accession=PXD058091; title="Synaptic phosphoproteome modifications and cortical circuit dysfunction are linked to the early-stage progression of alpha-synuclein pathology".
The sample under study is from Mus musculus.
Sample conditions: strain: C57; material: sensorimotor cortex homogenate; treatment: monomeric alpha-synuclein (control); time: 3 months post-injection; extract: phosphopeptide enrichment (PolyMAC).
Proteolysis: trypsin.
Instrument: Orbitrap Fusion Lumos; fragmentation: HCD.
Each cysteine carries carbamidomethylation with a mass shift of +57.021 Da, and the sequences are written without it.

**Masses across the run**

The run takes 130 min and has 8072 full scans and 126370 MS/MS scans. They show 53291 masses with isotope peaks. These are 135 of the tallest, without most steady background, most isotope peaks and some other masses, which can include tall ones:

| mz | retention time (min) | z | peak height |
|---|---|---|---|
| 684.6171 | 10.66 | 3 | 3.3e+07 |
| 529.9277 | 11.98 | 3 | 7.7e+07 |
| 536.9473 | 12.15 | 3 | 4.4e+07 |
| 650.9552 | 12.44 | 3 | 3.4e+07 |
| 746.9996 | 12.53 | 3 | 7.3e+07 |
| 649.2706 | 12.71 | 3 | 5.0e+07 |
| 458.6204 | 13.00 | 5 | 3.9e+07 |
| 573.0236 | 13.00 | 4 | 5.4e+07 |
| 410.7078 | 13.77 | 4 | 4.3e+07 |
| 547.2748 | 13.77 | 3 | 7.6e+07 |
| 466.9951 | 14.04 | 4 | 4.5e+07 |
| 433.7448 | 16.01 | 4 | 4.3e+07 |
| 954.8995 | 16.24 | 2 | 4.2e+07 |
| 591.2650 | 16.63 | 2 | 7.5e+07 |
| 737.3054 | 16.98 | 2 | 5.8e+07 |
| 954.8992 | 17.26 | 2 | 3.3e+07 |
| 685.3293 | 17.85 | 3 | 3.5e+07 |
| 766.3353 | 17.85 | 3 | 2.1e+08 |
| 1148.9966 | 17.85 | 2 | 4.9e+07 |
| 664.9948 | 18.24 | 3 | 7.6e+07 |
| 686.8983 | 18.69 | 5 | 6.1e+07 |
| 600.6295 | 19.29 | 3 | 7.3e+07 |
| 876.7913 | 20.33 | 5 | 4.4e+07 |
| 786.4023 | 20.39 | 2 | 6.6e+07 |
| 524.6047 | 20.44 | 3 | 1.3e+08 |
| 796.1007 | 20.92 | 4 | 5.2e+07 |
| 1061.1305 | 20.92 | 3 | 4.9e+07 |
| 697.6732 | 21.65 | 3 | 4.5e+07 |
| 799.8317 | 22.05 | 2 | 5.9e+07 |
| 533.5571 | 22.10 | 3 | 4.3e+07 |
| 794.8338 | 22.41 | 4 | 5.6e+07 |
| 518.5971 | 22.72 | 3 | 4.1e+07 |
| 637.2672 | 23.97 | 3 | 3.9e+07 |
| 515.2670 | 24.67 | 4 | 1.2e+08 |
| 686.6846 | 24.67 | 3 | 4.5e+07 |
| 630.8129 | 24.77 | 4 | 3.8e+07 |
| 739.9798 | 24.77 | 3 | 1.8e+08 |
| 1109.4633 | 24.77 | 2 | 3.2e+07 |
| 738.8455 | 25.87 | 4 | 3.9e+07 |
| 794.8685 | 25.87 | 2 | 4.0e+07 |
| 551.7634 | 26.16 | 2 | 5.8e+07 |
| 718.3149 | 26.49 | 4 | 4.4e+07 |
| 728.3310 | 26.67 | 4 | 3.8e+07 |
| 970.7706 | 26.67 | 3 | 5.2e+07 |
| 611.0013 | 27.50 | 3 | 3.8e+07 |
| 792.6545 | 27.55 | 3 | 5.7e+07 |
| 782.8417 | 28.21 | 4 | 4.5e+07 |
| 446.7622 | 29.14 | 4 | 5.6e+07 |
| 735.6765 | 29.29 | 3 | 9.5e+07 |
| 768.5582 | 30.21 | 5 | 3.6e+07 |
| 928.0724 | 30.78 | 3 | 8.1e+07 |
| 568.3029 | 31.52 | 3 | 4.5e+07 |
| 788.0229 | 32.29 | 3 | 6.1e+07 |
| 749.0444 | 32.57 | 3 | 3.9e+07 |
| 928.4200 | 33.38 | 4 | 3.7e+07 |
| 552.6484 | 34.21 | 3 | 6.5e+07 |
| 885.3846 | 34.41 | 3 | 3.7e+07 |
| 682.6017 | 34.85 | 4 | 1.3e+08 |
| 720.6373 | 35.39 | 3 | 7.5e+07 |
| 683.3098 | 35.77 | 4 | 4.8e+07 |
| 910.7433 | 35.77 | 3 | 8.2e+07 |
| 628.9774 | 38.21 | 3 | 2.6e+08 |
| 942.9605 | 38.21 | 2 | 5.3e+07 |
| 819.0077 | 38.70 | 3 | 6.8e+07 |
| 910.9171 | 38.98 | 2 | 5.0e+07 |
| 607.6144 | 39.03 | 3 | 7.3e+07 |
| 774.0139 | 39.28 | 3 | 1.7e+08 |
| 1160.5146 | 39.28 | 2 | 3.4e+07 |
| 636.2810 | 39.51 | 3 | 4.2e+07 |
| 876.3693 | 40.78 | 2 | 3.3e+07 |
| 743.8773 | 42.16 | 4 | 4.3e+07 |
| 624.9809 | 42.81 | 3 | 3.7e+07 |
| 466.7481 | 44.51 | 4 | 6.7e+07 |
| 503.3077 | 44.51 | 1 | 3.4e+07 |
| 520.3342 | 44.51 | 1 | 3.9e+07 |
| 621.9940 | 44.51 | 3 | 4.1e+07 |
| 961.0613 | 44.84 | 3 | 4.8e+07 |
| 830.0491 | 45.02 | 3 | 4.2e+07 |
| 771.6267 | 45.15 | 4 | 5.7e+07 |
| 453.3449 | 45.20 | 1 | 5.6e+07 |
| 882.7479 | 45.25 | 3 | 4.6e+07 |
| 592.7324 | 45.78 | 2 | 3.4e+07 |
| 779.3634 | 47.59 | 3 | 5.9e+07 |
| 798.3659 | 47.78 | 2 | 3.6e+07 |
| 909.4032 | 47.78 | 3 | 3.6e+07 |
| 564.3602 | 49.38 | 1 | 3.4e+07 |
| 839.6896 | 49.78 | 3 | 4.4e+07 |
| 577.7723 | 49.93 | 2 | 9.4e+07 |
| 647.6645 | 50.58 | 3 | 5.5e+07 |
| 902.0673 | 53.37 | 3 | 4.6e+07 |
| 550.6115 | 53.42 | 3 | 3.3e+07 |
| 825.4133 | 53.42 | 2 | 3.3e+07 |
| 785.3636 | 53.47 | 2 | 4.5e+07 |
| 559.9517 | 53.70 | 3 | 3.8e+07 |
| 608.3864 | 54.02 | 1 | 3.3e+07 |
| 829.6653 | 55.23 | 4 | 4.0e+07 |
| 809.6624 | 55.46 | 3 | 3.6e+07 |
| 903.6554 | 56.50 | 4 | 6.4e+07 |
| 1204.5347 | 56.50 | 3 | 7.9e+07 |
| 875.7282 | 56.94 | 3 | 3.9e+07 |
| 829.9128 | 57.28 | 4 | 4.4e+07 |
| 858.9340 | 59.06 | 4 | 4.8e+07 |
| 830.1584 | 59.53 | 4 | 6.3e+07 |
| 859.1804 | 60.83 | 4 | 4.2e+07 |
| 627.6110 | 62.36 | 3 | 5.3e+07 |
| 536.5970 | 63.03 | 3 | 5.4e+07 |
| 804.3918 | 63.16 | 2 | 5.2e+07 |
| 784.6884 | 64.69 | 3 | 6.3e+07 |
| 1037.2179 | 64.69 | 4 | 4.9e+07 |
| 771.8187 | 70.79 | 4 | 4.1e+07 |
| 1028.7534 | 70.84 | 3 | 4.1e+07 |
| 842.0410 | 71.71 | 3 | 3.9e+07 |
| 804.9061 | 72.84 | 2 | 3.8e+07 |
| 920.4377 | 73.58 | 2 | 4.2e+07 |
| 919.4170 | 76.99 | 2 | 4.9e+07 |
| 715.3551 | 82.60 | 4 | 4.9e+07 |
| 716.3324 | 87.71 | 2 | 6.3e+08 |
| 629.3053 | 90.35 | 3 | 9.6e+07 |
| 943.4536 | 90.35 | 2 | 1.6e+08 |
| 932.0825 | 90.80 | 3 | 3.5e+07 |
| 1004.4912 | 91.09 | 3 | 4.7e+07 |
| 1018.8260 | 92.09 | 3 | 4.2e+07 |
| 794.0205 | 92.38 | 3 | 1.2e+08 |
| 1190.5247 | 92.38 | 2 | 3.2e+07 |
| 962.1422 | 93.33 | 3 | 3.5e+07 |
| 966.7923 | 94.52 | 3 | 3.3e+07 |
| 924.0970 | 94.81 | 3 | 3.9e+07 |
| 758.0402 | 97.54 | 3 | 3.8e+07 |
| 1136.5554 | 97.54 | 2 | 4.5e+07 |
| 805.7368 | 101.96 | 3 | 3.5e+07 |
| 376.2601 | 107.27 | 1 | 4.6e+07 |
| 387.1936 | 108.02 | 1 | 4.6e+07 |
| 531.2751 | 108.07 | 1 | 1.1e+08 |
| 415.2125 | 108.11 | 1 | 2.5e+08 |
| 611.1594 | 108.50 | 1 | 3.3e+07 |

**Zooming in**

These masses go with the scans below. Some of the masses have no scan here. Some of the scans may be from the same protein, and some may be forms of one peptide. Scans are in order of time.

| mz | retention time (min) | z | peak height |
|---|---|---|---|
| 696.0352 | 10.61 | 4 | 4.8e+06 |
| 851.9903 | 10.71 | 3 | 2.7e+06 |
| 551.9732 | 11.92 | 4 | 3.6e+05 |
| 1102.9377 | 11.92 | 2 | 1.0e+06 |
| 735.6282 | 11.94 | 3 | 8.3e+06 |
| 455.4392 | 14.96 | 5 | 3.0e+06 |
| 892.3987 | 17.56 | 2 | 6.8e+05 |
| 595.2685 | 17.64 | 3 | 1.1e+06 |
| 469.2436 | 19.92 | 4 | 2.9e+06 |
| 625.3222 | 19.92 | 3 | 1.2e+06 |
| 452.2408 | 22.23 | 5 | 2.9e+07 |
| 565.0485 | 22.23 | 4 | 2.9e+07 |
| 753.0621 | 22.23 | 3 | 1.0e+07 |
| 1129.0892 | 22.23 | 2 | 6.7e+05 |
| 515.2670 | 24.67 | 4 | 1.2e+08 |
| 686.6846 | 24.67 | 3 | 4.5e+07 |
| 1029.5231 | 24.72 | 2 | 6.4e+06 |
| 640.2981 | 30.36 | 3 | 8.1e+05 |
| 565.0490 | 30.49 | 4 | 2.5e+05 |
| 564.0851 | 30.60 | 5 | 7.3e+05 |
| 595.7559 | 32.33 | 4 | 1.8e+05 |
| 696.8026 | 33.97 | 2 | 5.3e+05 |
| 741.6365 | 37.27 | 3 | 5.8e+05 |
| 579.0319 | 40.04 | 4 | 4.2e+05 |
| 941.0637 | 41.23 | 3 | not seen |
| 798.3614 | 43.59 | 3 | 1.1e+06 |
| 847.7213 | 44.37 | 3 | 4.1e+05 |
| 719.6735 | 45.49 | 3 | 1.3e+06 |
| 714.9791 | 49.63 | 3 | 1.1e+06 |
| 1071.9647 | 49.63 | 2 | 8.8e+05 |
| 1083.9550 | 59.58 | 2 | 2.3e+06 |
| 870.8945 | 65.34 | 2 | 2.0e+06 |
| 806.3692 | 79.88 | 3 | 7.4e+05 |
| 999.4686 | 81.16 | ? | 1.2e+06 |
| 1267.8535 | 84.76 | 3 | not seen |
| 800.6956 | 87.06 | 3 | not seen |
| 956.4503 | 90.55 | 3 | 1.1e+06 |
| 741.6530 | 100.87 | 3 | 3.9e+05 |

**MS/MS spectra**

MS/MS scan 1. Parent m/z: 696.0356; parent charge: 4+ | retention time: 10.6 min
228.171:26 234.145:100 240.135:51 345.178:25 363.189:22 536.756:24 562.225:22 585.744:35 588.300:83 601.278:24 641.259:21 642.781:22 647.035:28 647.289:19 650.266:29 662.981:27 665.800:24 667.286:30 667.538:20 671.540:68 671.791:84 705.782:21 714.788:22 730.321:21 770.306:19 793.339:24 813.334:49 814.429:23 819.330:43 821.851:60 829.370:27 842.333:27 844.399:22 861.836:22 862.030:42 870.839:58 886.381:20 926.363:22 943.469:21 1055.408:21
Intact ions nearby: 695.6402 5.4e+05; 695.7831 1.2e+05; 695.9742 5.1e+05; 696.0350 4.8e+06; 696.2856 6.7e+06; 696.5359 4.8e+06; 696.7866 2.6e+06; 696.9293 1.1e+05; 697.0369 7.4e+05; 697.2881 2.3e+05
Peaks accounted for: 844.399 (y8); 943.469 (y9 +V); 536.756 (y10^2 +E); 601.278 (y11^2 +E); 240.135 (b3 +PAA); 665.800 (y12-H2O^2); 730.321 (y13-H2O^2); 671.540 (parent-H3PO4^4); 671.791 (parent-H3PO4^4+i)
Rank 1: PAAPCAAGS[Phospho]GPADTEM[Oxidation]EEVFDHGSPGK - 45%; or PAAPCAAGSGPADT[Phospho]EM[Oxidation]EEVFDHGSPGK - 5%; or other - 50%

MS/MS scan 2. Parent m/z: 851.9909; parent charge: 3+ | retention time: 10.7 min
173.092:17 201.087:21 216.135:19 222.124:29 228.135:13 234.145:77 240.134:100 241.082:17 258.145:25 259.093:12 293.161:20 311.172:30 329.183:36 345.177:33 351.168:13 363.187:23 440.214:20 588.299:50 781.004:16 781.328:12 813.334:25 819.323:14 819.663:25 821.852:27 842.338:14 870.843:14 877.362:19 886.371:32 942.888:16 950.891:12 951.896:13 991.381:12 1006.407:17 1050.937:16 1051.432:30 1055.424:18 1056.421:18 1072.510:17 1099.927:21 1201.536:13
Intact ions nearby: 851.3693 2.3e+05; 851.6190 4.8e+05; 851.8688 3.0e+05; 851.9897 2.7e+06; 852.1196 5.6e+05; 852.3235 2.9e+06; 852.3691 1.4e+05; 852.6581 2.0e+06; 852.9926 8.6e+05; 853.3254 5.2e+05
Peaks accounted for: 234.145 (y2 +SK); 363.187 (y3 +E); 588.299 (y5 +PQ); 258.145 (b2 +EK); 329.183 (b3 +A); 216.135 (y2-H2O); 345.177 (y3-H2O); 173.092 (y3-H2O^2); 1072.510 (y10-H3PO4); 1201.536 (y11-H3PO4); 870.843 (y16-H3PO4^2); 1099.927 (y20-H3PO4^2); 240.134 (b2-H2O); 311.172 (b3-H2O); 440.214 (b4-H2O); 813.334 (b8-NH3); 819.323 (parent-H3PO4^3); 201.087 (int. AE); 241.082 (int. EE-H2O); 259.093 (int. EE); 819.663 (parent-H3PO4^3+i)
Rank 1: EKAEEEGGS[Phospho]EEEGSDRS[Phospho]PQESK - 75%; or EKAEEEGGS[Phospho]EEEGS[Phospho]DRSPQESK - 10%; or other - 15%

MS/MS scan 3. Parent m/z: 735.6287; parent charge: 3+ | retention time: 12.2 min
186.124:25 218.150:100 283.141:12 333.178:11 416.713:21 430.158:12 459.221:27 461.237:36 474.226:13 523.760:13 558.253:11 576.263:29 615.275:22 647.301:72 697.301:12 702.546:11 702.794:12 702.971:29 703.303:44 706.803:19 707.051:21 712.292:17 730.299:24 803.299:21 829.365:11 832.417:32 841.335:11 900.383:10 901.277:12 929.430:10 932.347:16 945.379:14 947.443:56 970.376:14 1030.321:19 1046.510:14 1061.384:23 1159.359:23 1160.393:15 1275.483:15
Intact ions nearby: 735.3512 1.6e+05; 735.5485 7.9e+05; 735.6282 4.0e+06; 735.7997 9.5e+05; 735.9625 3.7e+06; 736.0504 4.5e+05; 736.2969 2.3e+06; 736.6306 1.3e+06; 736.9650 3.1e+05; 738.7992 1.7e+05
Peaks accounted for: 218.150 (y2 +AK); 333.178 (y3 +D); 461.237 (y5 +GA); 576.263 (y6 +D); 647.301 (y7 +A); 832.417 (y9 +GK); 416.713 (y9^2); 947.443 (y10 +D); 474.226 (y10^2); 1046.510 (y11 +V); 523.760 (y11^2); 186.124 (b2 +KG); 459.221 (b5 +TGD); 901.277 (b8 +CS[Phospho]D); 1030.321 (b9 +E); 1159.359 (b10 +E); 558.253 (y6-H2O); 929.430 (y10-H2O); 803.299 (b8-H3PO4); 932.347 (b9-H3PO4); 1061.384 (b10-H3PO4); 1275.483 (b12-H3PO4); 945.379 (b19-H3PO4^2); 702.971 (parent-H3PO4^3); 703.303 (parent-H3PO4^3+i)
Rank 1: KGTGDCS[Phospho]DEEVDGKADGADAK - 90%; or KGT[Phospho]GDCSDEEVDGKADGADAK - 5%

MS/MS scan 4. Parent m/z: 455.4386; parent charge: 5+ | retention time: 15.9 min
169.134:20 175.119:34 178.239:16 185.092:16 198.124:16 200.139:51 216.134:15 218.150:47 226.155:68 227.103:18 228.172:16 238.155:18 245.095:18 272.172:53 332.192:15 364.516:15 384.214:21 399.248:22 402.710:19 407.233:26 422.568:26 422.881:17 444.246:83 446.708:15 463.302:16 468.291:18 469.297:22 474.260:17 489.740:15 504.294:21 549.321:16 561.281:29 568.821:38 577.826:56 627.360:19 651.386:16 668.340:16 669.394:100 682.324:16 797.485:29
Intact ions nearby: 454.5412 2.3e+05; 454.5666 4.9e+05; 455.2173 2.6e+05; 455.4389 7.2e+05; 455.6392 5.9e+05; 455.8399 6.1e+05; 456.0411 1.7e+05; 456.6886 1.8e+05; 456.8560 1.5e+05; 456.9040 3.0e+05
Peaks accounted for: 218.150 (y2 +AK); 444.246 (y4 +PE); 669.394 (y6 +PK); 797.485 (y7 +K); 399.248 (y7^2); 577.826 (y10^2 +EEV); 627.360 (y11^2 +V); 200.139 (b2 +AK); 651.386 (y6-H2O); 504.294 (y9-H2O^2); 568.821 (y10-H2O^2); 185.092 (int. SP); 198.124 (int. KS-H2O); 216.134 (int. KS); 226.155 (int. PK); 227.103 (int. PE); 228.172 (int. VK); 245.095 (int. PM[Oxidation])
Rank 1: AKSPM[Oxidation]PKS[Phospho]PVEEVKPKPEAK - 50%; or AKS[Phospho]PM[Oxidation]PKSPVEEVKPKPEAK - 35%

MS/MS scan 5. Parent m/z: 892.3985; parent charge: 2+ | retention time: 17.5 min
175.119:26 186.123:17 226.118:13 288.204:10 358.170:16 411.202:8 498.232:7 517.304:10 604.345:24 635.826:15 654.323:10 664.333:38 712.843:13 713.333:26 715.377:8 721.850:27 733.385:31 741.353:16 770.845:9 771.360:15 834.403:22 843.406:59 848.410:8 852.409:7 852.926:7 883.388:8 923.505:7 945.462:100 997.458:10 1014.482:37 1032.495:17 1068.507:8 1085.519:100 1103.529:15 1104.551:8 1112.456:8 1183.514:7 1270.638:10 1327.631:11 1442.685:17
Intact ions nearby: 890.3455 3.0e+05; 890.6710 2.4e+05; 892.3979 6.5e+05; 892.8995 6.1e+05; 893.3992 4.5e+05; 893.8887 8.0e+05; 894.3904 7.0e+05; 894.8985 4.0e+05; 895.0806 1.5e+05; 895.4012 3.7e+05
Peaks accounted for: 175.119 (y1 +R); 288.204 (y2 +L); 517.304 (y4 +QT); 604.345 (y5 +S); 733.385 (y6 +E); 848.410 (y7 +D); 945.462 (y8 +P); 1112.456 (y9 +S[Phospho]); 1183.514 (y10 +A); 713.333 (y13^2 +GGK); 770.845 (y14^2 +N[Deamidated]); 715.377 (y6-H2O); 1014.482 (y9-H3PO4); 1085.519 (y10-H3PO4); 1270.638 (y12-H3PO4); 635.826 (y12-H3PO4^2); 664.333 (y13-H3PO4^2); 1442.685 (y14-H3PO4); 721.850 (y14-H3PO4^2); 226.118 (b3-H2O); 654.323 (b8-H2O); 741.353 (b9-H3PO4); 843.406 (parent-H3PO4^2); 883.388 (parent-H2O^2); 186.123 (int. GK); 358.170 (int. N[Deamidated]GGK)
Rank 1: GSVN[Deamidated]GGKAS[Phospho]PDESQTLR - 90%

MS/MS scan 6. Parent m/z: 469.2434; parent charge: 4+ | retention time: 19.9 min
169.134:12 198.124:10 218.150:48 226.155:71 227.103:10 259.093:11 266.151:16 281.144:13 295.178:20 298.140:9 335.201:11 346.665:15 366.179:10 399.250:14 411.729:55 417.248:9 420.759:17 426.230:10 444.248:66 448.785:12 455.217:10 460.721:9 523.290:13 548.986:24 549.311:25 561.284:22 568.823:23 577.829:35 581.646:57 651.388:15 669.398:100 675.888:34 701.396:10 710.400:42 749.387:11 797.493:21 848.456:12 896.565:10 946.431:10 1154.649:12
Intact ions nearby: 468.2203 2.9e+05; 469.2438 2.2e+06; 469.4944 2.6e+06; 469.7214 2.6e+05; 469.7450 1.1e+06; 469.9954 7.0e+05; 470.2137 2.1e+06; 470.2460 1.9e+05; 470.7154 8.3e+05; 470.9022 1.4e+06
Peaks accounted for: 218.150 (y2 +AK); 444.248 (y4 +PE); 669.398 (y6 +PK); 335.201 (y6^2); 797.493 (y7 +K); 399.250 (y7^2); 896.565 (y8 +V); 448.785 (y8^2); 1154.649 (y10 +EE); 577.829 (y10^2); 675.888 (y12^2 +PV); 581.646 (y15^3 +PKS[Phospho]); 651.388 (y6-H2O); 568.823 (y10-H2O^2); 710.400 (y13-H3PO4^2); 226.155 (int. PK); 227.103 (int. PE); 259.093 (int. EE); 298.140 (int. PEA); 455.217 (int. PVEE); 523.290 (int. PKPEA)
Rank 1: MPKS[Phospho]PVEEVKPKPEAK - 99%

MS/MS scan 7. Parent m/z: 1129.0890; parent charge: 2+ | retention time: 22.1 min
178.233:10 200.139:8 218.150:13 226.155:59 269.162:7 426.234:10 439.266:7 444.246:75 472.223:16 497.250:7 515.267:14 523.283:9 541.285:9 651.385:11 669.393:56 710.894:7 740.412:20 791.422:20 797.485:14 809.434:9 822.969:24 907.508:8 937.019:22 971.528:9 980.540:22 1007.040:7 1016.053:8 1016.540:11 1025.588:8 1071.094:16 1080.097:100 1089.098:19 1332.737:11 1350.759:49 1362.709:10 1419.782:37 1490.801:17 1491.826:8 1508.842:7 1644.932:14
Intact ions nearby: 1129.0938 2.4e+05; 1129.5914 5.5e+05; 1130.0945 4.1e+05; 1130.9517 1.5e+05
Relative to scan 6, this peptide measures about 383.22 Da heavier. Shared peaks include scan 6's y2, y4, y6 and y7.
Peaks accounted for: 218.150 (y2 +AK); 444.246 (y4 +PE); 669.393 (y6 +PK); 797.485 (y7 +K); 1025.588 (y9 +EV); 1350.759 (y12 +PVE); 200.139 (b2 +AK); 515.267 (b5 +SPM); 740.412 (b7 +PK); 426.234 (y4-H2O); 651.385 (y6-H2O); 1332.737 (y12-H2O); 1419.782 (y13-H3PO4); 1644.932 (y15-H3PO4); 822.969 (y15-H3PO4^2); 937.019 (y17-H3PO4^2); 980.540 (y18-H3PO4^2); 269.162 (b3-H2O); 497.250 (b5-H2O); 809.434 (b8-H3PO4); 1362.709 (b13-H3PO4); 1490.801 (b14-H3PO4); 971.528 (b18-H3PO4^2); 1007.040 (b19-H3PO4^2); 1080.097 (parent-H3PO4^2); 226.155 (int. PK); 523.283 (int. PKPEA)
Rank 1: AKSPMPKS[Phospho]PVEEVKPKPEAK - 99%

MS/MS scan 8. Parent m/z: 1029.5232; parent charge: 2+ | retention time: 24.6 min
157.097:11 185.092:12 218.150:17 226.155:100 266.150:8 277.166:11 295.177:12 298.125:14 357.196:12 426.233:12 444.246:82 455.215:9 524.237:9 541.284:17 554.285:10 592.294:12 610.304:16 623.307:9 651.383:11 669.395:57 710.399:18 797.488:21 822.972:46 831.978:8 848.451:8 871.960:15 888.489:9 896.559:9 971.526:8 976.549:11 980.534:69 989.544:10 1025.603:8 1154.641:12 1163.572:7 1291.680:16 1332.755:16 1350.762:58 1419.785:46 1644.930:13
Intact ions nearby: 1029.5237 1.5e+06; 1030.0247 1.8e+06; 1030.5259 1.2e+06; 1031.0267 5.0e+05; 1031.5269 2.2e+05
Against scan 6, this peptide measures about 184.09 Da heavier. Recurring here: that scan's y2, y4, y6, y7, y8 and y10.
Peaks accounted for: 218.150 (y2 +AK); 444.246 (y4 +PE); 669.395 (y6 +PK); 797.488 (y7 +K); 896.559 (y8 +V); 1025.603 (y9 +E); 1154.641 (y10 +E); 1350.762 (y12 +PV); 871.960 (y15^2 +PKS[Phospho]); 185.092 (b2 +SP); 541.284 (b5 +MPK); 426.233 (y4-H2O); 651.383 (y6-H2O); 1332.755 (y12-H2O); 1419.785 (y13-H3PO4); 710.399 (y13-H3PO4^2); 1644.930 (y15-H3PO4); 822.972 (y15-H3PO4^2); 888.489 (y16-H3PO4^2); 298.125 (b3-H2O); 610.304 (b6-H3PO4); 1163.572 (b11-H3PO4); 1291.680 (b12-H3PO4); 157.097 (a2); 980.534 (parent-H3PO4^2); 226.155 (int. PK); 357.196 (int. MPK); 455.215 (int. PVEE); 554.285 (int. PVEEV)
Rank 1: SPMPKS[Phospho]PVEEVKPKPEAK - 99%

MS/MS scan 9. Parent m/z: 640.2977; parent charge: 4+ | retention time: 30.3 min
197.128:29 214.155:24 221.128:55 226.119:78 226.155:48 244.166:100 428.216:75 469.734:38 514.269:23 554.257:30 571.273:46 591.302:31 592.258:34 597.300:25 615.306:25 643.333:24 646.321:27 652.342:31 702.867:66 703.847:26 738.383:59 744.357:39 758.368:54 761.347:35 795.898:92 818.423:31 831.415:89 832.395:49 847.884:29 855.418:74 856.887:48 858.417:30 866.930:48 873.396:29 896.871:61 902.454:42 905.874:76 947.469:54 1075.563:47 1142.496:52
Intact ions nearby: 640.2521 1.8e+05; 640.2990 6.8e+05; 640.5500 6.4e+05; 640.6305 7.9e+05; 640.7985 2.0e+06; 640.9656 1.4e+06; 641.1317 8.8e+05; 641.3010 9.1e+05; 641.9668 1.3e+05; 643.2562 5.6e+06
Peaks accounted for: 758.368 (y7); 855.418 (y8 +P); 428.216 (y8^2); 469.734 (y9-H3PO4^2); 214.155 (a2)
Rank 1: QLTFTAEDSGKESKT[Phospho]PPAEGQEK - 30%; or QLTFTAEDS[Phospho]GKESKTPPAEGQEK - 10%; or QLTFT[Phospho]AEDSGKESKTPPAEGQEK - 5%; or QLT[Phospho]FTAEDSGKESKTPPAEGQEK - 5%; or other - 50%

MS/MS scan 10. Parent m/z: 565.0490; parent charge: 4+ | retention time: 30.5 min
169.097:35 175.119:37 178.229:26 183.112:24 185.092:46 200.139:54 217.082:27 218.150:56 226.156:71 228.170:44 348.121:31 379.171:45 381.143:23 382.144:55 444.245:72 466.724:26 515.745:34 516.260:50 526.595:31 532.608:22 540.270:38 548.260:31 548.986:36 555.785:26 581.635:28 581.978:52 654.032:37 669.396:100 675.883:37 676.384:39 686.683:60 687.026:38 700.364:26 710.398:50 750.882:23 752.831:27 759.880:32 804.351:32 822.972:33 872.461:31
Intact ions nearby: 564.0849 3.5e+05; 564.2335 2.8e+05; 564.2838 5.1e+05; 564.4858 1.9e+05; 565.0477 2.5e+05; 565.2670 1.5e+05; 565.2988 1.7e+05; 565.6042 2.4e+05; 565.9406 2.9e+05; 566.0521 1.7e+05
The same neutral mass as scan 7, at another charge, but 8 min later. The peaks in common include that scan's b2, y2, y4 and y6.
Peaks accounted for: 218.150 (y2 +AK); 444.245 (y4 +PE); 669.396 (y6 +PK); 675.883 (y12^2); 581.635 (y15^3 +PKS[Phospho]); 686.683 (y18^3 +SPM); 200.139 (b2 +AK); 710.398 (y13-H3PO4^2); 822.972 (y15-H3PO4^2); 183.112 (b2-NH3); 676.384 (y12^2+i)
Rank 1: AKSPMPKS[Phospho]PVEEVKPKPEAK - 85%; or other - 15%

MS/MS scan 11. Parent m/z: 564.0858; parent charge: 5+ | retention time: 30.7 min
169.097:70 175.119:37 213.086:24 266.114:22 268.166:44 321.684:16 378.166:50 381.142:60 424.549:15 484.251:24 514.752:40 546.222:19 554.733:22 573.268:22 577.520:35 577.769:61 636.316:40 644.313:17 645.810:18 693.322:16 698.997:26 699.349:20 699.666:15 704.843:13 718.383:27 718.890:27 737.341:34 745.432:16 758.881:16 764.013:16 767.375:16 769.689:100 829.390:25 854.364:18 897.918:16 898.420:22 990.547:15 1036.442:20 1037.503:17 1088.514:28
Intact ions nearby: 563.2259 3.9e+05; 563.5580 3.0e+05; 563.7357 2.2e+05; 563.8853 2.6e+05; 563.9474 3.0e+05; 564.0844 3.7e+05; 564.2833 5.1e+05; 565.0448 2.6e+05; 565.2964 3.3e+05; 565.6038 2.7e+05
Peaks accounted for: no ion series assigned
Rank 1: unknown

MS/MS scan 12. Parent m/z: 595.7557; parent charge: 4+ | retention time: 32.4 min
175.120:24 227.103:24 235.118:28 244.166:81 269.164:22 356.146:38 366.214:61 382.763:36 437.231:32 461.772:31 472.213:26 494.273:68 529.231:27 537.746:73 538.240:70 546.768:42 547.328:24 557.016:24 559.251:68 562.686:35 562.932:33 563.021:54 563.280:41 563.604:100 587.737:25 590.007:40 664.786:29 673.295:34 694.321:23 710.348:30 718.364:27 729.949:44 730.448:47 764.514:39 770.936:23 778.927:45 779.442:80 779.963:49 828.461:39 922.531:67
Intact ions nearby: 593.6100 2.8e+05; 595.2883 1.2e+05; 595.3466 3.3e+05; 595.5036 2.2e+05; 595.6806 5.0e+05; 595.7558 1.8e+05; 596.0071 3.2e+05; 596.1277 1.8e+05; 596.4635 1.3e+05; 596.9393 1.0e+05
Peaks accounted for: 269.164 (y2 +HL); 366.214 (y3 +P); 494.273 (y5 +GA); 710.348 (y7 +SE); 472.213 (b4); 559.251 (b5 +S)
Rank 1: RAEDSY[Phospho]TSQHTSPESEGAPHL via the M+1 peak - 45%; or RAEDSYT[Phospho]SQHTSPESEGAPHL via the M+1 peak - 20%; or RAEDSYTS[Phospho]QHTSPESEGAPHL via the M+1 peak - 10%; or other - 25%

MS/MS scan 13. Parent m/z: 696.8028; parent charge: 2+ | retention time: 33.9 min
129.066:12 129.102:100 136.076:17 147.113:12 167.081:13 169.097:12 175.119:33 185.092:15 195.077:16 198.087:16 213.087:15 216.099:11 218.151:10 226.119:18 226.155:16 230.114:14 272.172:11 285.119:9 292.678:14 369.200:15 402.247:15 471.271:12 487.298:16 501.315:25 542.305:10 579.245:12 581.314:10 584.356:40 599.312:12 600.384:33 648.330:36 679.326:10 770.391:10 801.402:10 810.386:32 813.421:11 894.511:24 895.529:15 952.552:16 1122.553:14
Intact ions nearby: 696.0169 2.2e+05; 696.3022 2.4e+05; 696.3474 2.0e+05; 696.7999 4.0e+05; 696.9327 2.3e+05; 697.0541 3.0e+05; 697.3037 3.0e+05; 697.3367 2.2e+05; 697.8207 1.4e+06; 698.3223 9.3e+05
Peaks accounted for: 175.119 (y1 +R); 402.247 (y3 +QV); 501.315 (y4 +V); 600.384 (y5 +V); 129.066 (b2 +GA); 216.099 (b3 +S); 198.087 (b3-H2O); 285.119 (b4-H2O)
Rank 1: GASSS[Phospho]S[Phospho]GVVVQVR - 35%; or GASS[Phospho]SS[Phospho]GVVVQVR - 35%; or GASS[Phospho]S[Phospho]SGVVVQVR - 15%; or GAS[Phospho]SSS[Phospho]GVVVQVR - 10%

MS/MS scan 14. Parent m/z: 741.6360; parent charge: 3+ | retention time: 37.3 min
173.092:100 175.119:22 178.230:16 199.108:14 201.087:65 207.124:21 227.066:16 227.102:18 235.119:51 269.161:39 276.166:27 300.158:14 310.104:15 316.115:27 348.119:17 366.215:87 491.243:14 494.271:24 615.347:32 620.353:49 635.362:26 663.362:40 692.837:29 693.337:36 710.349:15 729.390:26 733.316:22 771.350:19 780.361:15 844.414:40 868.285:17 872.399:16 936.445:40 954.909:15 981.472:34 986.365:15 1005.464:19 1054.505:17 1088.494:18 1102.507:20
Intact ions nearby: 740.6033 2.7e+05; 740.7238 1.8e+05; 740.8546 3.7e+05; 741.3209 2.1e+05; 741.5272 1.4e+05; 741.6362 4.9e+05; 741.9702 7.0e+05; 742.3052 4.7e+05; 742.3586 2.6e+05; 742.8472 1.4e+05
Peaks accounted for: 269.161 (y2 +HL); 366.215 (y3 +P); 494.271 (y5 +GA); 710.349 (y7 +SE); 936.445 (y9 +PE); 201.087 (b2 +AE); 316.115 (b3 +D); 1005.464 (y10-H3PO4); 780.361 (y15-H3PO4^2); 173.092 (a2)
Rank 1: AEDSYTSQHTS[Phospho]PESEGAPHL - 80%; or other - 20%

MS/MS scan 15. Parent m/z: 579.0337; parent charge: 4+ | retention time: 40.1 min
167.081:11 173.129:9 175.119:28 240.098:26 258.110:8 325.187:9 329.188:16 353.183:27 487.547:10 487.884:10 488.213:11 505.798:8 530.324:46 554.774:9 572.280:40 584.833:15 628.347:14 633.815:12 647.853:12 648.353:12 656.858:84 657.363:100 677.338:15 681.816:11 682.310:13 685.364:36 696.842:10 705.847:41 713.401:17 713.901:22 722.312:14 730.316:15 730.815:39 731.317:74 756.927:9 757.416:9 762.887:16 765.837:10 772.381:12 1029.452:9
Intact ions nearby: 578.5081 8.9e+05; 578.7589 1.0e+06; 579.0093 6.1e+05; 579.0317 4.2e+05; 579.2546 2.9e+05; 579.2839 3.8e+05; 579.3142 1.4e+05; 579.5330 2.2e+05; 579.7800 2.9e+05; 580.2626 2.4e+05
Peaks accounted for: 175.119 (y1 +R); 554.774 (y9^2); 633.815 (y11^2 +GT); 677.338 (y12^2 +S); 705.847 (y13^2 +G); 258.110 (b2 +EQ); 505.798 (y9-H3PO4^2); 584.833 (y11-H3PO4^2); 628.347 (y12-H3PO4^2); 656.858 (y13-H3PO4^2); 696.842 (y13-H2O^2); 713.401 (y14-H3PO4^2); 756.927 (y15-H3PO4^2); 240.098 (b2-H2O); 353.183 (b3-H2O); 1029.452 (b10-H2O); 657.363 (y13-H3PO4^2+i); 713.901 (y14-H3PO4^2+i)
Rank 1: EQLMNSSLGSGTAS[Phospho]LRSNPKR - 45%; or EQLMNSSLGSGTASLRS[Phospho]NPKR - 35%; or EQLMNSSLGSGT[Phospho]ASLRSNPKR - 5%

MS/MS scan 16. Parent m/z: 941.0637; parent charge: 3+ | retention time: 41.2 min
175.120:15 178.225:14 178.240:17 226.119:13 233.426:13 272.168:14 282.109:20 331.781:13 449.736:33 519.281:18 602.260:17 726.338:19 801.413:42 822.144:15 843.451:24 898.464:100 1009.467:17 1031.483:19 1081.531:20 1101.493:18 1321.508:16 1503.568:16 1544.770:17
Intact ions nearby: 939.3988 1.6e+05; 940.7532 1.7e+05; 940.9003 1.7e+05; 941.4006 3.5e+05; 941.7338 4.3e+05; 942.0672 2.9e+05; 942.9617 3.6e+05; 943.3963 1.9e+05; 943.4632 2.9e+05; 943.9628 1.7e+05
Peaks accounted for: 175.120 (y1 +R); 801.413 (y7); 898.464 (y8 +P); 449.736 (y8^2)
Rank 1: SSPSSSLS[Phospho]PGSGGTDSDSSYPPTPTTER - 15%; or SS[Phospho]PSSSLSPGSGGTDSDSSYPPTPTTER - 15%; or other - 70%

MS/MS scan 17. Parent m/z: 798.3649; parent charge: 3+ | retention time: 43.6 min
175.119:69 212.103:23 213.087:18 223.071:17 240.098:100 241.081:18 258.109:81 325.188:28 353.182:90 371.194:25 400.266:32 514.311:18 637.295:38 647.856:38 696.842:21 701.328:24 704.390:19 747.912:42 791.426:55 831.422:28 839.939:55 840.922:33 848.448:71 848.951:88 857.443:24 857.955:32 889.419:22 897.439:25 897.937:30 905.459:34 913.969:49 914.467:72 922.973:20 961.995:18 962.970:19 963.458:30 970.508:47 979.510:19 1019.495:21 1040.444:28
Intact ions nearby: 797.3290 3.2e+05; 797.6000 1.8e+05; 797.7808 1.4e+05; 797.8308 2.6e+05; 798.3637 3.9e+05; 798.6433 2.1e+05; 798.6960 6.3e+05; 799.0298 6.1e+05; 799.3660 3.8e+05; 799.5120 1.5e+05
Peaks accounted for: 175.119 (y1 +R); 400.266 (y3 +PK); 514.311 (y4 +N); 258.109 (b2 +EQ); 371.194 (b3 +L); 696.842 (y13-H3PO4^2); 897.439 (y17-H3PO4^2); 240.098 (b2-H2O); 241.081 (b2-NH3); 353.182 (b3-H2O); 897.937 (y17-H3PO4^2+i)
Rank 1: EQLMNSSLGSGTAS[Phospho]LRS[Phospho]NPKR - 25%; or EQLMNSSLGS[Phospho]GTASLRS[Phospho]NPKR - 20%; or EQLMNSSLGS[Phospho]GTAS[Phospho]LRSNPKR - 10%; or EQLMNSSLGSGT[Phospho]ASLRS[Phospho]NPKR - 10%; or other - 35%

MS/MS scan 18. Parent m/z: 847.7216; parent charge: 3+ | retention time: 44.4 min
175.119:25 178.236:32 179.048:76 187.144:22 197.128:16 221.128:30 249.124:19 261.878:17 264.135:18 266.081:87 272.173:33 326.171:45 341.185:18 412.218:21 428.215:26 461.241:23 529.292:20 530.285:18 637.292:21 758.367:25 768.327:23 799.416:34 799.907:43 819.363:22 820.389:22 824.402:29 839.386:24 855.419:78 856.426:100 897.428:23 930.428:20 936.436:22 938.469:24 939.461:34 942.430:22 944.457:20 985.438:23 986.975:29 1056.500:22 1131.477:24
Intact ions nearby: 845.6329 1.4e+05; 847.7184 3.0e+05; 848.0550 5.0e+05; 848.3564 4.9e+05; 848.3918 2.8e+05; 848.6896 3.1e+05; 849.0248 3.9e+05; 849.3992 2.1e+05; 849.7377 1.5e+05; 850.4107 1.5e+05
Peaks accounted for: 758.367 (y7); 855.419 (y8 +P); 428.215 (y8^2); 326.171 (b3 +[Gln->pyro-Glu]-QLT); 197.128 (a2)
Rank 1: [Gln->pyro-Glu]-QLTFTAEDSGKESKT[Phospho]PPAEGQEK - 40%; or [Gln->pyro-Glu]-QLTFTAEDSGKES[Phospho]KTPPAEGQEK - 10%; or [Gln->pyro-Glu]-QLTFT[Phospho]AEDSGKESKTPPAEGQEK - 5%; or other - 45%

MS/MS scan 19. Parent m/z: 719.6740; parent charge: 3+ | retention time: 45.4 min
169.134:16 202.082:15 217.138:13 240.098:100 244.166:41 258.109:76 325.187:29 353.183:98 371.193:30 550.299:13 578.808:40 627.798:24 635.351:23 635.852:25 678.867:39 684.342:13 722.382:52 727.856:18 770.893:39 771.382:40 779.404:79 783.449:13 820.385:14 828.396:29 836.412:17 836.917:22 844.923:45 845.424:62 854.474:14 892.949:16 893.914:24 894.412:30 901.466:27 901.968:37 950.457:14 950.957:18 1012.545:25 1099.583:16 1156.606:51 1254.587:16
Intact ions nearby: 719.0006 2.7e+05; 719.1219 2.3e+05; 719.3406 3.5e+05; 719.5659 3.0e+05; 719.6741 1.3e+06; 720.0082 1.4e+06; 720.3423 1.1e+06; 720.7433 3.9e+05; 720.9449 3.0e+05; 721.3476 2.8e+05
Peaks accounted for: 244.166 (y2 +PK); 1254.587 (y12); 627.798 (y12^2); 684.342 (y13^2 +L); 727.856 (y14^2 +S); 771.382 (y15^2 +S); 828.396 (y16^2 +N); 893.914 (y17^2 +M); 950.457 (y18^2 +L); 258.109 (b2 +EQ); 371.193 (b3 +L); 783.449 (y7-H3PO4); 1012.545 (y10-H3PO4); 1099.583 (y11-H3PO4); 550.299 (y11-H3PO4^2); 1156.606 (y12-H3PO4); 578.808 (y12-H3PO4^2); 635.351 (y13-H3PO4^2); 678.867 (y14-H3PO4^2); 722.382 (y15-H3PO4^2); 779.404 (y16-H3PO4^2); 844.923 (y17-H3PO4^2); 901.466 (y18-H3PO4^2); 240.098 (b2-H2O); 353.183 (b3-H2O); 202.082 (int. NS); 635.852 (y13-H3PO4^2+i); 845.424 (y17-H3PO4^2+i); 894.412 (y17^2+i); 901.968 (y18-H3PO4^2+i); 950.957 (y18^2+i)
Rank 1: EQLMNSSLGSGTASLRS[Phospho]NPK - 50%; or EQLMNSSLGSGTAS[Phospho]LRSNPK - 50%

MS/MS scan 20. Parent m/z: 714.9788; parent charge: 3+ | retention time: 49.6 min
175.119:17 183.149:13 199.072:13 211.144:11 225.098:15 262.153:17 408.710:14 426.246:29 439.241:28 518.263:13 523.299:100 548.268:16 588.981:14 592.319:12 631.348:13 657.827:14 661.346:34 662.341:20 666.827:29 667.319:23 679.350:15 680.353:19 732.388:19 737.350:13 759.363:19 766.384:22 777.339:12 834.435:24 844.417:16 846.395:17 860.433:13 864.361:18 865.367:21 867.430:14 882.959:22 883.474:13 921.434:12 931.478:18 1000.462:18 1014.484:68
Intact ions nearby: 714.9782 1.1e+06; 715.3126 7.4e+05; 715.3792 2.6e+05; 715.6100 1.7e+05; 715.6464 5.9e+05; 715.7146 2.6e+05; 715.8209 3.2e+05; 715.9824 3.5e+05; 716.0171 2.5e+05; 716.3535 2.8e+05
Peaks accounted for: 175.119 (y1 +R); 426.246 (y4 +PGP); 523.299 (y5 +P); 262.153 (y5^2); 777.339 (y7 +SS[Phospho]); 864.361 (y8 +S); 211.144 (b2 +LP); 518.263 (b5 +SYG); 631.348 (b6 +L); 592.319 (y6-H3PO4); 679.350 (y7-H3PO4); 766.384 (y8-H3PO4); 867.430 (y9-H3PO4); 183.149 (a2)
Rank 1: LPSYGLCESGNTSSS[Phospho]PPGPR - 95%

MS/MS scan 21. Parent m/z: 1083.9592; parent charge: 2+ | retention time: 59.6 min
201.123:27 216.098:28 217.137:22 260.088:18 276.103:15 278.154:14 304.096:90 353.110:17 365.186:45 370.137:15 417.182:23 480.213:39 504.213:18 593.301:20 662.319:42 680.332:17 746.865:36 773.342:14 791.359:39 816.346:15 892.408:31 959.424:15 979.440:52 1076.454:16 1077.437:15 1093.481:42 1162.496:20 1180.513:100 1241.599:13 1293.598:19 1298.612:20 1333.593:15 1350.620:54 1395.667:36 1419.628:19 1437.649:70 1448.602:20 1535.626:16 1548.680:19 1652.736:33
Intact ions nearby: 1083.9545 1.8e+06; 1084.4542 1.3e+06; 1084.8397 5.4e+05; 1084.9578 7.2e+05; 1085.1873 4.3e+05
Peaks accounted for: 278.154 (y2 +MK); 365.186 (y3 +S); 480.213 (y4 +D); 593.301 (y5 +L); 1448.602 (y13); 1535.626 (y14 +S); 304.096 (b3 +GDM); 417.182 (b4 +I); 504.213 (b5 +S); 662.319 (y6-H3PO4); 791.359 (y7-H3PO4); 892.408 (y8-H3PO4); 979.440 (y9-H3PO4); 1093.481 (y10-H3PO4); 1180.513 (y11-H3PO4); 1293.598 (y12-H3PO4); 1350.620 (y13-H3PO4); 1437.649 (y14-H3PO4); 1652.736 (y16-H3PO4); 959.424 (b10-NH3); 276.103 (a3); 201.123 (int. IS); 216.098 (int. SQ)
Rank 1: GDMISQSGLSNSTES[Phospho]LDSMK - 65%; or GDMISQSGLSNST[Phospho]ESLDSMK - 25%

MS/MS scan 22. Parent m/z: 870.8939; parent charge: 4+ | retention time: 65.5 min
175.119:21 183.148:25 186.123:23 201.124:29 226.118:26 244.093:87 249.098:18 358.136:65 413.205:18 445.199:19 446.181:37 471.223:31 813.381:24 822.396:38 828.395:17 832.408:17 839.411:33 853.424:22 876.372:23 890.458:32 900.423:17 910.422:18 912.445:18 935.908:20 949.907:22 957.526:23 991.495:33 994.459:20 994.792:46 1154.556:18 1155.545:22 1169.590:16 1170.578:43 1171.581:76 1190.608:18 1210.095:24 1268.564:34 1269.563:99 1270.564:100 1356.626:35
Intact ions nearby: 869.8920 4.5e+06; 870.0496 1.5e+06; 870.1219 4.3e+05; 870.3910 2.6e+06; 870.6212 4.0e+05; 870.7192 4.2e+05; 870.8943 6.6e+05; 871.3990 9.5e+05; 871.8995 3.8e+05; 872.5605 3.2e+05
Peaks accounted for: 890.458 (y8); 991.495 (y9 +T); 1154.556 (y10 +Y); 1356.626 (y12 +SD); 1190.608 (y22^2); 249.098 (b2 +[Gln->pyro-Glu]-QH); 446.181 (b5-H3PO4)
Rank 1: [Gln->pyro-Glu]-QHAGS[Phospho]PPTDM[Oxidation]RPAPTSGFPISDYTTTNAVEQK - 55%; or other - 45%

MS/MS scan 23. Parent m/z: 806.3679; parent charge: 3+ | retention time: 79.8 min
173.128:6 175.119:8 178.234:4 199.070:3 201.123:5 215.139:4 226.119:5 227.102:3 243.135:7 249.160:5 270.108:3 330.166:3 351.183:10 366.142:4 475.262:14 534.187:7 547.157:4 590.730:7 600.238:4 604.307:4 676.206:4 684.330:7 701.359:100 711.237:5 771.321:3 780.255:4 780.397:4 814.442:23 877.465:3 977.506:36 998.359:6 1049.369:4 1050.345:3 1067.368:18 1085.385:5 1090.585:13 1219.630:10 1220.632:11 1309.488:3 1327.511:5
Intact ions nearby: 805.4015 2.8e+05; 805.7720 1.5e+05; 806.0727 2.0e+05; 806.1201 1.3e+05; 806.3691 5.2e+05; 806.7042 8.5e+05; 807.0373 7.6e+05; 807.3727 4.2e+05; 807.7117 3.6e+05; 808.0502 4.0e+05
Peaks accounted for: 175.119 (y1 +R); 475.262 (y4 +AQT); 604.307 (y5 +E); 701.359 (y6 +P); 351.183 (y6^2); 814.442 (y7 +I); 977.506 (y8 +Y); 1090.585 (y9 +I); 1219.630 (y10 +E); 711.237 (b6); 998.359 (b9 +SAE); 1085.385 (b10 +S); 1327.511 (b12 +IE); 684.330 (y6-NH3); 780.255 (b7-H2O); 771.321 (b8-H3PO4); 1067.368 (b10-H2O); 1309.488 (b12-H2O); 173.128 (int. SI-CO); 201.123 (int. SI); 215.139 (int. IE-CO); 227.102 (int. PE); 243.135 (int. IE); 330.166 (int. ESI); 1220.632 (y10+i)
Rank 1: QNS[Phospho]ATESAESIEIYIPEAQTR - 55%; or QNSAT[Phospho]ESAESIEIYIPEAQTR - 35%; or QNSATES[Phospho]AESIEIYIPEAQTR - 5%

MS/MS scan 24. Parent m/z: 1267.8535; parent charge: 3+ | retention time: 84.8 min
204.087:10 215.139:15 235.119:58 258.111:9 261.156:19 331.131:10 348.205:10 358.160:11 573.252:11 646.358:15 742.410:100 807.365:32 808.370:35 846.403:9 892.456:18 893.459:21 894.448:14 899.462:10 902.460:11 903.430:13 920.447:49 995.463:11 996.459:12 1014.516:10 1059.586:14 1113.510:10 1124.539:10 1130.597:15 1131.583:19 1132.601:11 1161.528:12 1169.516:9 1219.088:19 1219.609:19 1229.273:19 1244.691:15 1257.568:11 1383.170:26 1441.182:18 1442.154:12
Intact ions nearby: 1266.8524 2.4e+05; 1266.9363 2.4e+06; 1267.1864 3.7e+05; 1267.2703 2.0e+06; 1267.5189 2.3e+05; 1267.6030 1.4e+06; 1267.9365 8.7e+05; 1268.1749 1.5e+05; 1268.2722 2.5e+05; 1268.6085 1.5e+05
Peaks accounted for: no ion series assigned
Rank 1: no reliable match

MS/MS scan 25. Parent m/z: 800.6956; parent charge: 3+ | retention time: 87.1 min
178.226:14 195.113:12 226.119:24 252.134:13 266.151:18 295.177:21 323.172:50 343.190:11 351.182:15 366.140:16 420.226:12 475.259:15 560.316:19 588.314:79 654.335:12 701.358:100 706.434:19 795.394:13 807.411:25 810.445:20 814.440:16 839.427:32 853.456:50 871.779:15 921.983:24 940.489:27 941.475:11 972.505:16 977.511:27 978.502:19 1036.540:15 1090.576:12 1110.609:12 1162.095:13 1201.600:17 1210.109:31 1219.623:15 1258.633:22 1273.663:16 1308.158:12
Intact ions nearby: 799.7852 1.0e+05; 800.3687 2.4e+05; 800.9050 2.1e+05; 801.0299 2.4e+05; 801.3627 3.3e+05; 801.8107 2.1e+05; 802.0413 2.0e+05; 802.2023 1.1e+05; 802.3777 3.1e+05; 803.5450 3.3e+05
Peaks accounted for: 475.259 (y4); 701.358 (y6 +PE); 351.182 (y6^2); 814.440 (y7 +I); 977.511 (y8 +Y); 1090.576 (y9 +I); 1219.623 (y10 +E); 1201.600 (y10-H2O); 366.140 (b4-H3PO4)
Rank 1: [Gln->pyro-Glu]-QNS[Phospho]ATESAESIEIYIPEAQTR - 30%; or [Gln->pyro-Glu]-QNSATESAES[Phospho]IEIYIPEAQTR - 30%; or [Gln->pyro-Glu]-QNSATES[Phospho]AESIEIYIPEAQTR - 25%; or [Gln->pyro-Glu]-QNSAT[Phospho]ESAESIEIYIPEAQTR - 10%

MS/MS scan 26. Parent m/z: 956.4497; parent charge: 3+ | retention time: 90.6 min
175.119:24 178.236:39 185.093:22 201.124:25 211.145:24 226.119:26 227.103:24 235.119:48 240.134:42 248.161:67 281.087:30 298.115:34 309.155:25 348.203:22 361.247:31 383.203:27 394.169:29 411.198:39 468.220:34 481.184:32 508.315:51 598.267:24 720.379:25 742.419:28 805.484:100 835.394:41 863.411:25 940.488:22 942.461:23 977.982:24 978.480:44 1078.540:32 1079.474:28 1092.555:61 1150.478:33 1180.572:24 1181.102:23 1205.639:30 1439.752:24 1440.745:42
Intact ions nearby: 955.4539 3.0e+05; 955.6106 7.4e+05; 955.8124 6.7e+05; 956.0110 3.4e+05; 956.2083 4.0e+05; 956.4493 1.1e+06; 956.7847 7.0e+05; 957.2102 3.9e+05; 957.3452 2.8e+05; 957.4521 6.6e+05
Peaks accounted for: 248.161 (y2 +TK); 361.247 (y3 +I); 508.315 (y4 +F); 805.484 (y7 +PSI); 1092.555 (y10 +GDD); 1205.639 (y11 +I); 1439.752 (y13 +PH); 720.379 (y13^2); 942.461 (y18^2); 977.982 (y19^2 +A); 298.115 (b4-H3PO4); 411.198 (b5-H3PO4); 468.220 (b6-H3PO4); 185.093 (int. PS); 201.124 (int. SI); 235.119 (int. PH); 348.203 (int. PHI); 978.480 (y19^2+i); 1440.745 (y13+i)
Rank 1: GNS[Phospho]GLGFSIAGGTDNPHIGDDPSIFITK - 75%; or GNSGLGFS[Phospho]IAGGTDNPHIGDDPSIFITK - 10%

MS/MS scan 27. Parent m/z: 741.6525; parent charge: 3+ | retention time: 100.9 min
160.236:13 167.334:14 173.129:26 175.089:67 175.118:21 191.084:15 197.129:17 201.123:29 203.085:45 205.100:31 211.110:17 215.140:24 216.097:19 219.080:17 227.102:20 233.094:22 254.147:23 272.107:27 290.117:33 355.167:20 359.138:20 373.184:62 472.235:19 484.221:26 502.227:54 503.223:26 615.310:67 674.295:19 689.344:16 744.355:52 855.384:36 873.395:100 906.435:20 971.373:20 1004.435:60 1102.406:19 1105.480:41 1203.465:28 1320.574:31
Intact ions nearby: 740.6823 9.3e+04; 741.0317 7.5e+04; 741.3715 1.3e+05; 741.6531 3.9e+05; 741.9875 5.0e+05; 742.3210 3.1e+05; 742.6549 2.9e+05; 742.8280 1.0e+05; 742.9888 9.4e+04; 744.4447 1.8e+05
Peaks accounted for: 175.118 (y1 +R); 971.373 (y7); 1102.406 (y8 +M); 1203.465 (y9 +T); 203.085 (b2 +AM); 290.117 (b3 +S); 906.435 (b9); 373.184 (y3-H3PO4); 502.227 (y4-H3PO4); 615.310 (y5-H3PO4); 744.355 (y6-H3PO4); 873.395 (y7-H3PO4); 1004.435 (y8-H3PO4); 1105.480 (y9-H3PO4); 1320.574 (y11-H3PO4); 272.107 (b3-H2O); 674.295 (b7-H2O); 175.089 (a2); 173.129 (int. SI-CO); 191.084 (int. MS-CO); 197.129 (int. LT-H2O); 201.123 (int. SI); 205.100 (int. TM-CO); 215.140 (int. LT); 216.097 (int. TN); 219.080 (int. MS); 233.094 (int. TM)
Rank 1: AMSMASILTNTMEELEES[Phospho]R - 99%

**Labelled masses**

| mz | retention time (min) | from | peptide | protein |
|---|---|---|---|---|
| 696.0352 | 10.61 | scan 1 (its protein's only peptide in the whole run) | PAAPCAAGS[Phospho]GPADTEM[Oxidation]EEVFDHGSPGK (only a guess) | Smarca5, if the peptide is right (rests on one peptide) |
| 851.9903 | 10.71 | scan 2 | EKAEEEGGS[Phospho]EEEGSDRS[Phospho]PQESK (site uncertain) | Nefm |
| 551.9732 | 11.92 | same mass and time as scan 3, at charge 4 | KGTGDCS[Phospho]DEEVDGKADGADAK (site uncertain) | Myh9 |
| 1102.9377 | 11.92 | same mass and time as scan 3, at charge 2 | KGTGDCS[Phospho]DEEVDGKADGADAK (site uncertain) | Myh9 |
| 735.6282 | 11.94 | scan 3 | KGTGDCS[Phospho]DEEVDGKADGADAK (site uncertain) | Myh9 |
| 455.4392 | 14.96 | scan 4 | AKSPM[Oxidation]PKS[Phospho]PVEEVKPKPEAK (site uncertain) | Nefm |
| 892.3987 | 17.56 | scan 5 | GSVN[Deamidated]GGKAS[Phospho]PDESQTLR | Dlgap1 |
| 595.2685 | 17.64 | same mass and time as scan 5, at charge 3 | GSVN[Deamidated]GGKAS[Phospho]PDESQTLR | Dlgap1 |
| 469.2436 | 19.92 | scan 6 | MPKS[Phospho]PVEEVKPKPEAK | Nefm |
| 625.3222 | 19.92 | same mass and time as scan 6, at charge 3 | MPKS[Phospho]PVEEVKPKPEAK | Nefm |
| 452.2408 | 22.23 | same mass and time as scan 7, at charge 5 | AKSPMPKS[Phospho]PVEEVKPKPEAK | Nefm |
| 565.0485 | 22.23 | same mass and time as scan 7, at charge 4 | AKSPMPKS[Phospho]PVEEVKPKPEAK | Nefm |
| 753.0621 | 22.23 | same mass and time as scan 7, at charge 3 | AKSPMPKS[Phospho]PVEEVKPKPEAK | Nefm |
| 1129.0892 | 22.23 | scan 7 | AKSPMPKS[Phospho]PVEEVKPKPEAK | Nefm |
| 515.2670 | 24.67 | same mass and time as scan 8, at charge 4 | SPMPKS[Phospho]PVEEVKPKPEAK | Nefm |
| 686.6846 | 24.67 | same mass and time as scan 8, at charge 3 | SPMPKS[Phospho]PVEEVKPKPEAK | Nefm |
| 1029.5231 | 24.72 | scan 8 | SPMPKS[Phospho]PVEEVKPKPEAK | Nefm |
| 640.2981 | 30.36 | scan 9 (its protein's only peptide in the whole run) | QLTFTAEDSGKESKT[Phospho]PPAEGQEK (only a guess) | Tsnax, if the peptide is right (rests on one peptide) |
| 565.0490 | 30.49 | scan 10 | AKSPMPKS[Phospho]PVEEVKPKPEAK | Nefm |
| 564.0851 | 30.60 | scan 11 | unknown | - |
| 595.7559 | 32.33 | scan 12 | RAEDSY[Phospho]TSQHTSPESEGAPHL via the M+1 peak (only a guess) | Eps8l2, if the peptide is right |
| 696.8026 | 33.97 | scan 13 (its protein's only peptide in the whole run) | GASSS[Phospho]S[Phospho]GVVVQVR (site uncertain) | Stum (rests on one peptide) |
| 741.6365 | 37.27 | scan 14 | AEDSYTSQHTS[Phospho]PESEGAPHL (uncertain) | Eps8l2, if the peptide is right |
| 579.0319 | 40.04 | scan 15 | EQLMNSSLGSGTAS[Phospho]LRSNPKR (site uncertain) | Dlg4 |
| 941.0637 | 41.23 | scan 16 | SSPSSSLS[Phospho]PGSGGTDSDSSYPPTPTTER (only a guess) | Clmn, if the peptide is right |
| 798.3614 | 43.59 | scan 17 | EQLMNSSLGSGTAS[Phospho]LRS[Phospho]NPKR (only a guess) | Dlg4, if the peptide is right |
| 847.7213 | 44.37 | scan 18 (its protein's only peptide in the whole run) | [Gln->pyro-Glu]-QLTFTAEDSGKESKT[Phospho]PPAEGQEK (only a guess) | Tsnax, if the peptide is right (rests on one peptide) |
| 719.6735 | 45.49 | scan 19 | EQLMNSSLGSGTASLRS[Phospho]NPK (site uncertain) | Dlg4 |
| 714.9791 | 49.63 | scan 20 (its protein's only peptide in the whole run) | LPSYGLCESGNTSSS[Phospho]PPGPR | Calcoco1 (rests on one peptide) |
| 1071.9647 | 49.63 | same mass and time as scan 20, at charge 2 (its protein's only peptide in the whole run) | LPSYGLCESGNTSSS[Phospho]PPGPR | Calcoco1 (rests on one peptide) |
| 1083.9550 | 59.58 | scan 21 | GDMISQSGLSNSTES[Phospho]LDSMK (site uncertain) | Dlgap1 |
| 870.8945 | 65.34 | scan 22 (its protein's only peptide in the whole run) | [Gln->pyro-Glu]-QHAGS[Phospho]PPTDM[Oxidation]RPAPTSGFPISDYTTTNAVEQK (uncertain) | Mpdz, if the peptide is right (rests on one peptide) |
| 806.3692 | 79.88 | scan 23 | QNS[Phospho]ATESAESIEIYIPEAQTR (site uncertain) | Dlgap1 |
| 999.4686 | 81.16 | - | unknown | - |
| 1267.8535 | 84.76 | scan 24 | unknown | - |
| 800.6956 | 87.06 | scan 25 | [Gln->pyro-Glu]-QNS[Phospho]ATESAESIEIYIPEAQTR (site uncertain) | Dlgap1 |
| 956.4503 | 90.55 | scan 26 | GNS[Phospho]GLGFSIAGGTDNPHIGDDPSIFITK (site uncertain) | Dlg4 |
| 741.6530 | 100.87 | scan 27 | AMSMASILTNTMEELEES[Phospho]R | Scn2a |

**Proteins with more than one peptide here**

- Scans 2, 4, 6, 7, 8 and 10: 4 peptides of Neurofilament medium polypeptide (Nefm, P08553). These scans cover residues 603-622 and 707-728 of its 848 residues.
- Scans 5, 21, 23 and 25: 3 peptides of Disks large-associated protein 1 (Dlgap1, Q9D415). These scans cover residues 161-177, 594-613 and 971-991 of its 992 residues.
- Scans 15, 19 and 26: 3 peptides of Disks large homolog 4 (Dlg4, Q62108). These scans cover residues 71-98 and 409-429 of its 724 residues. Scan 17 may belong here too.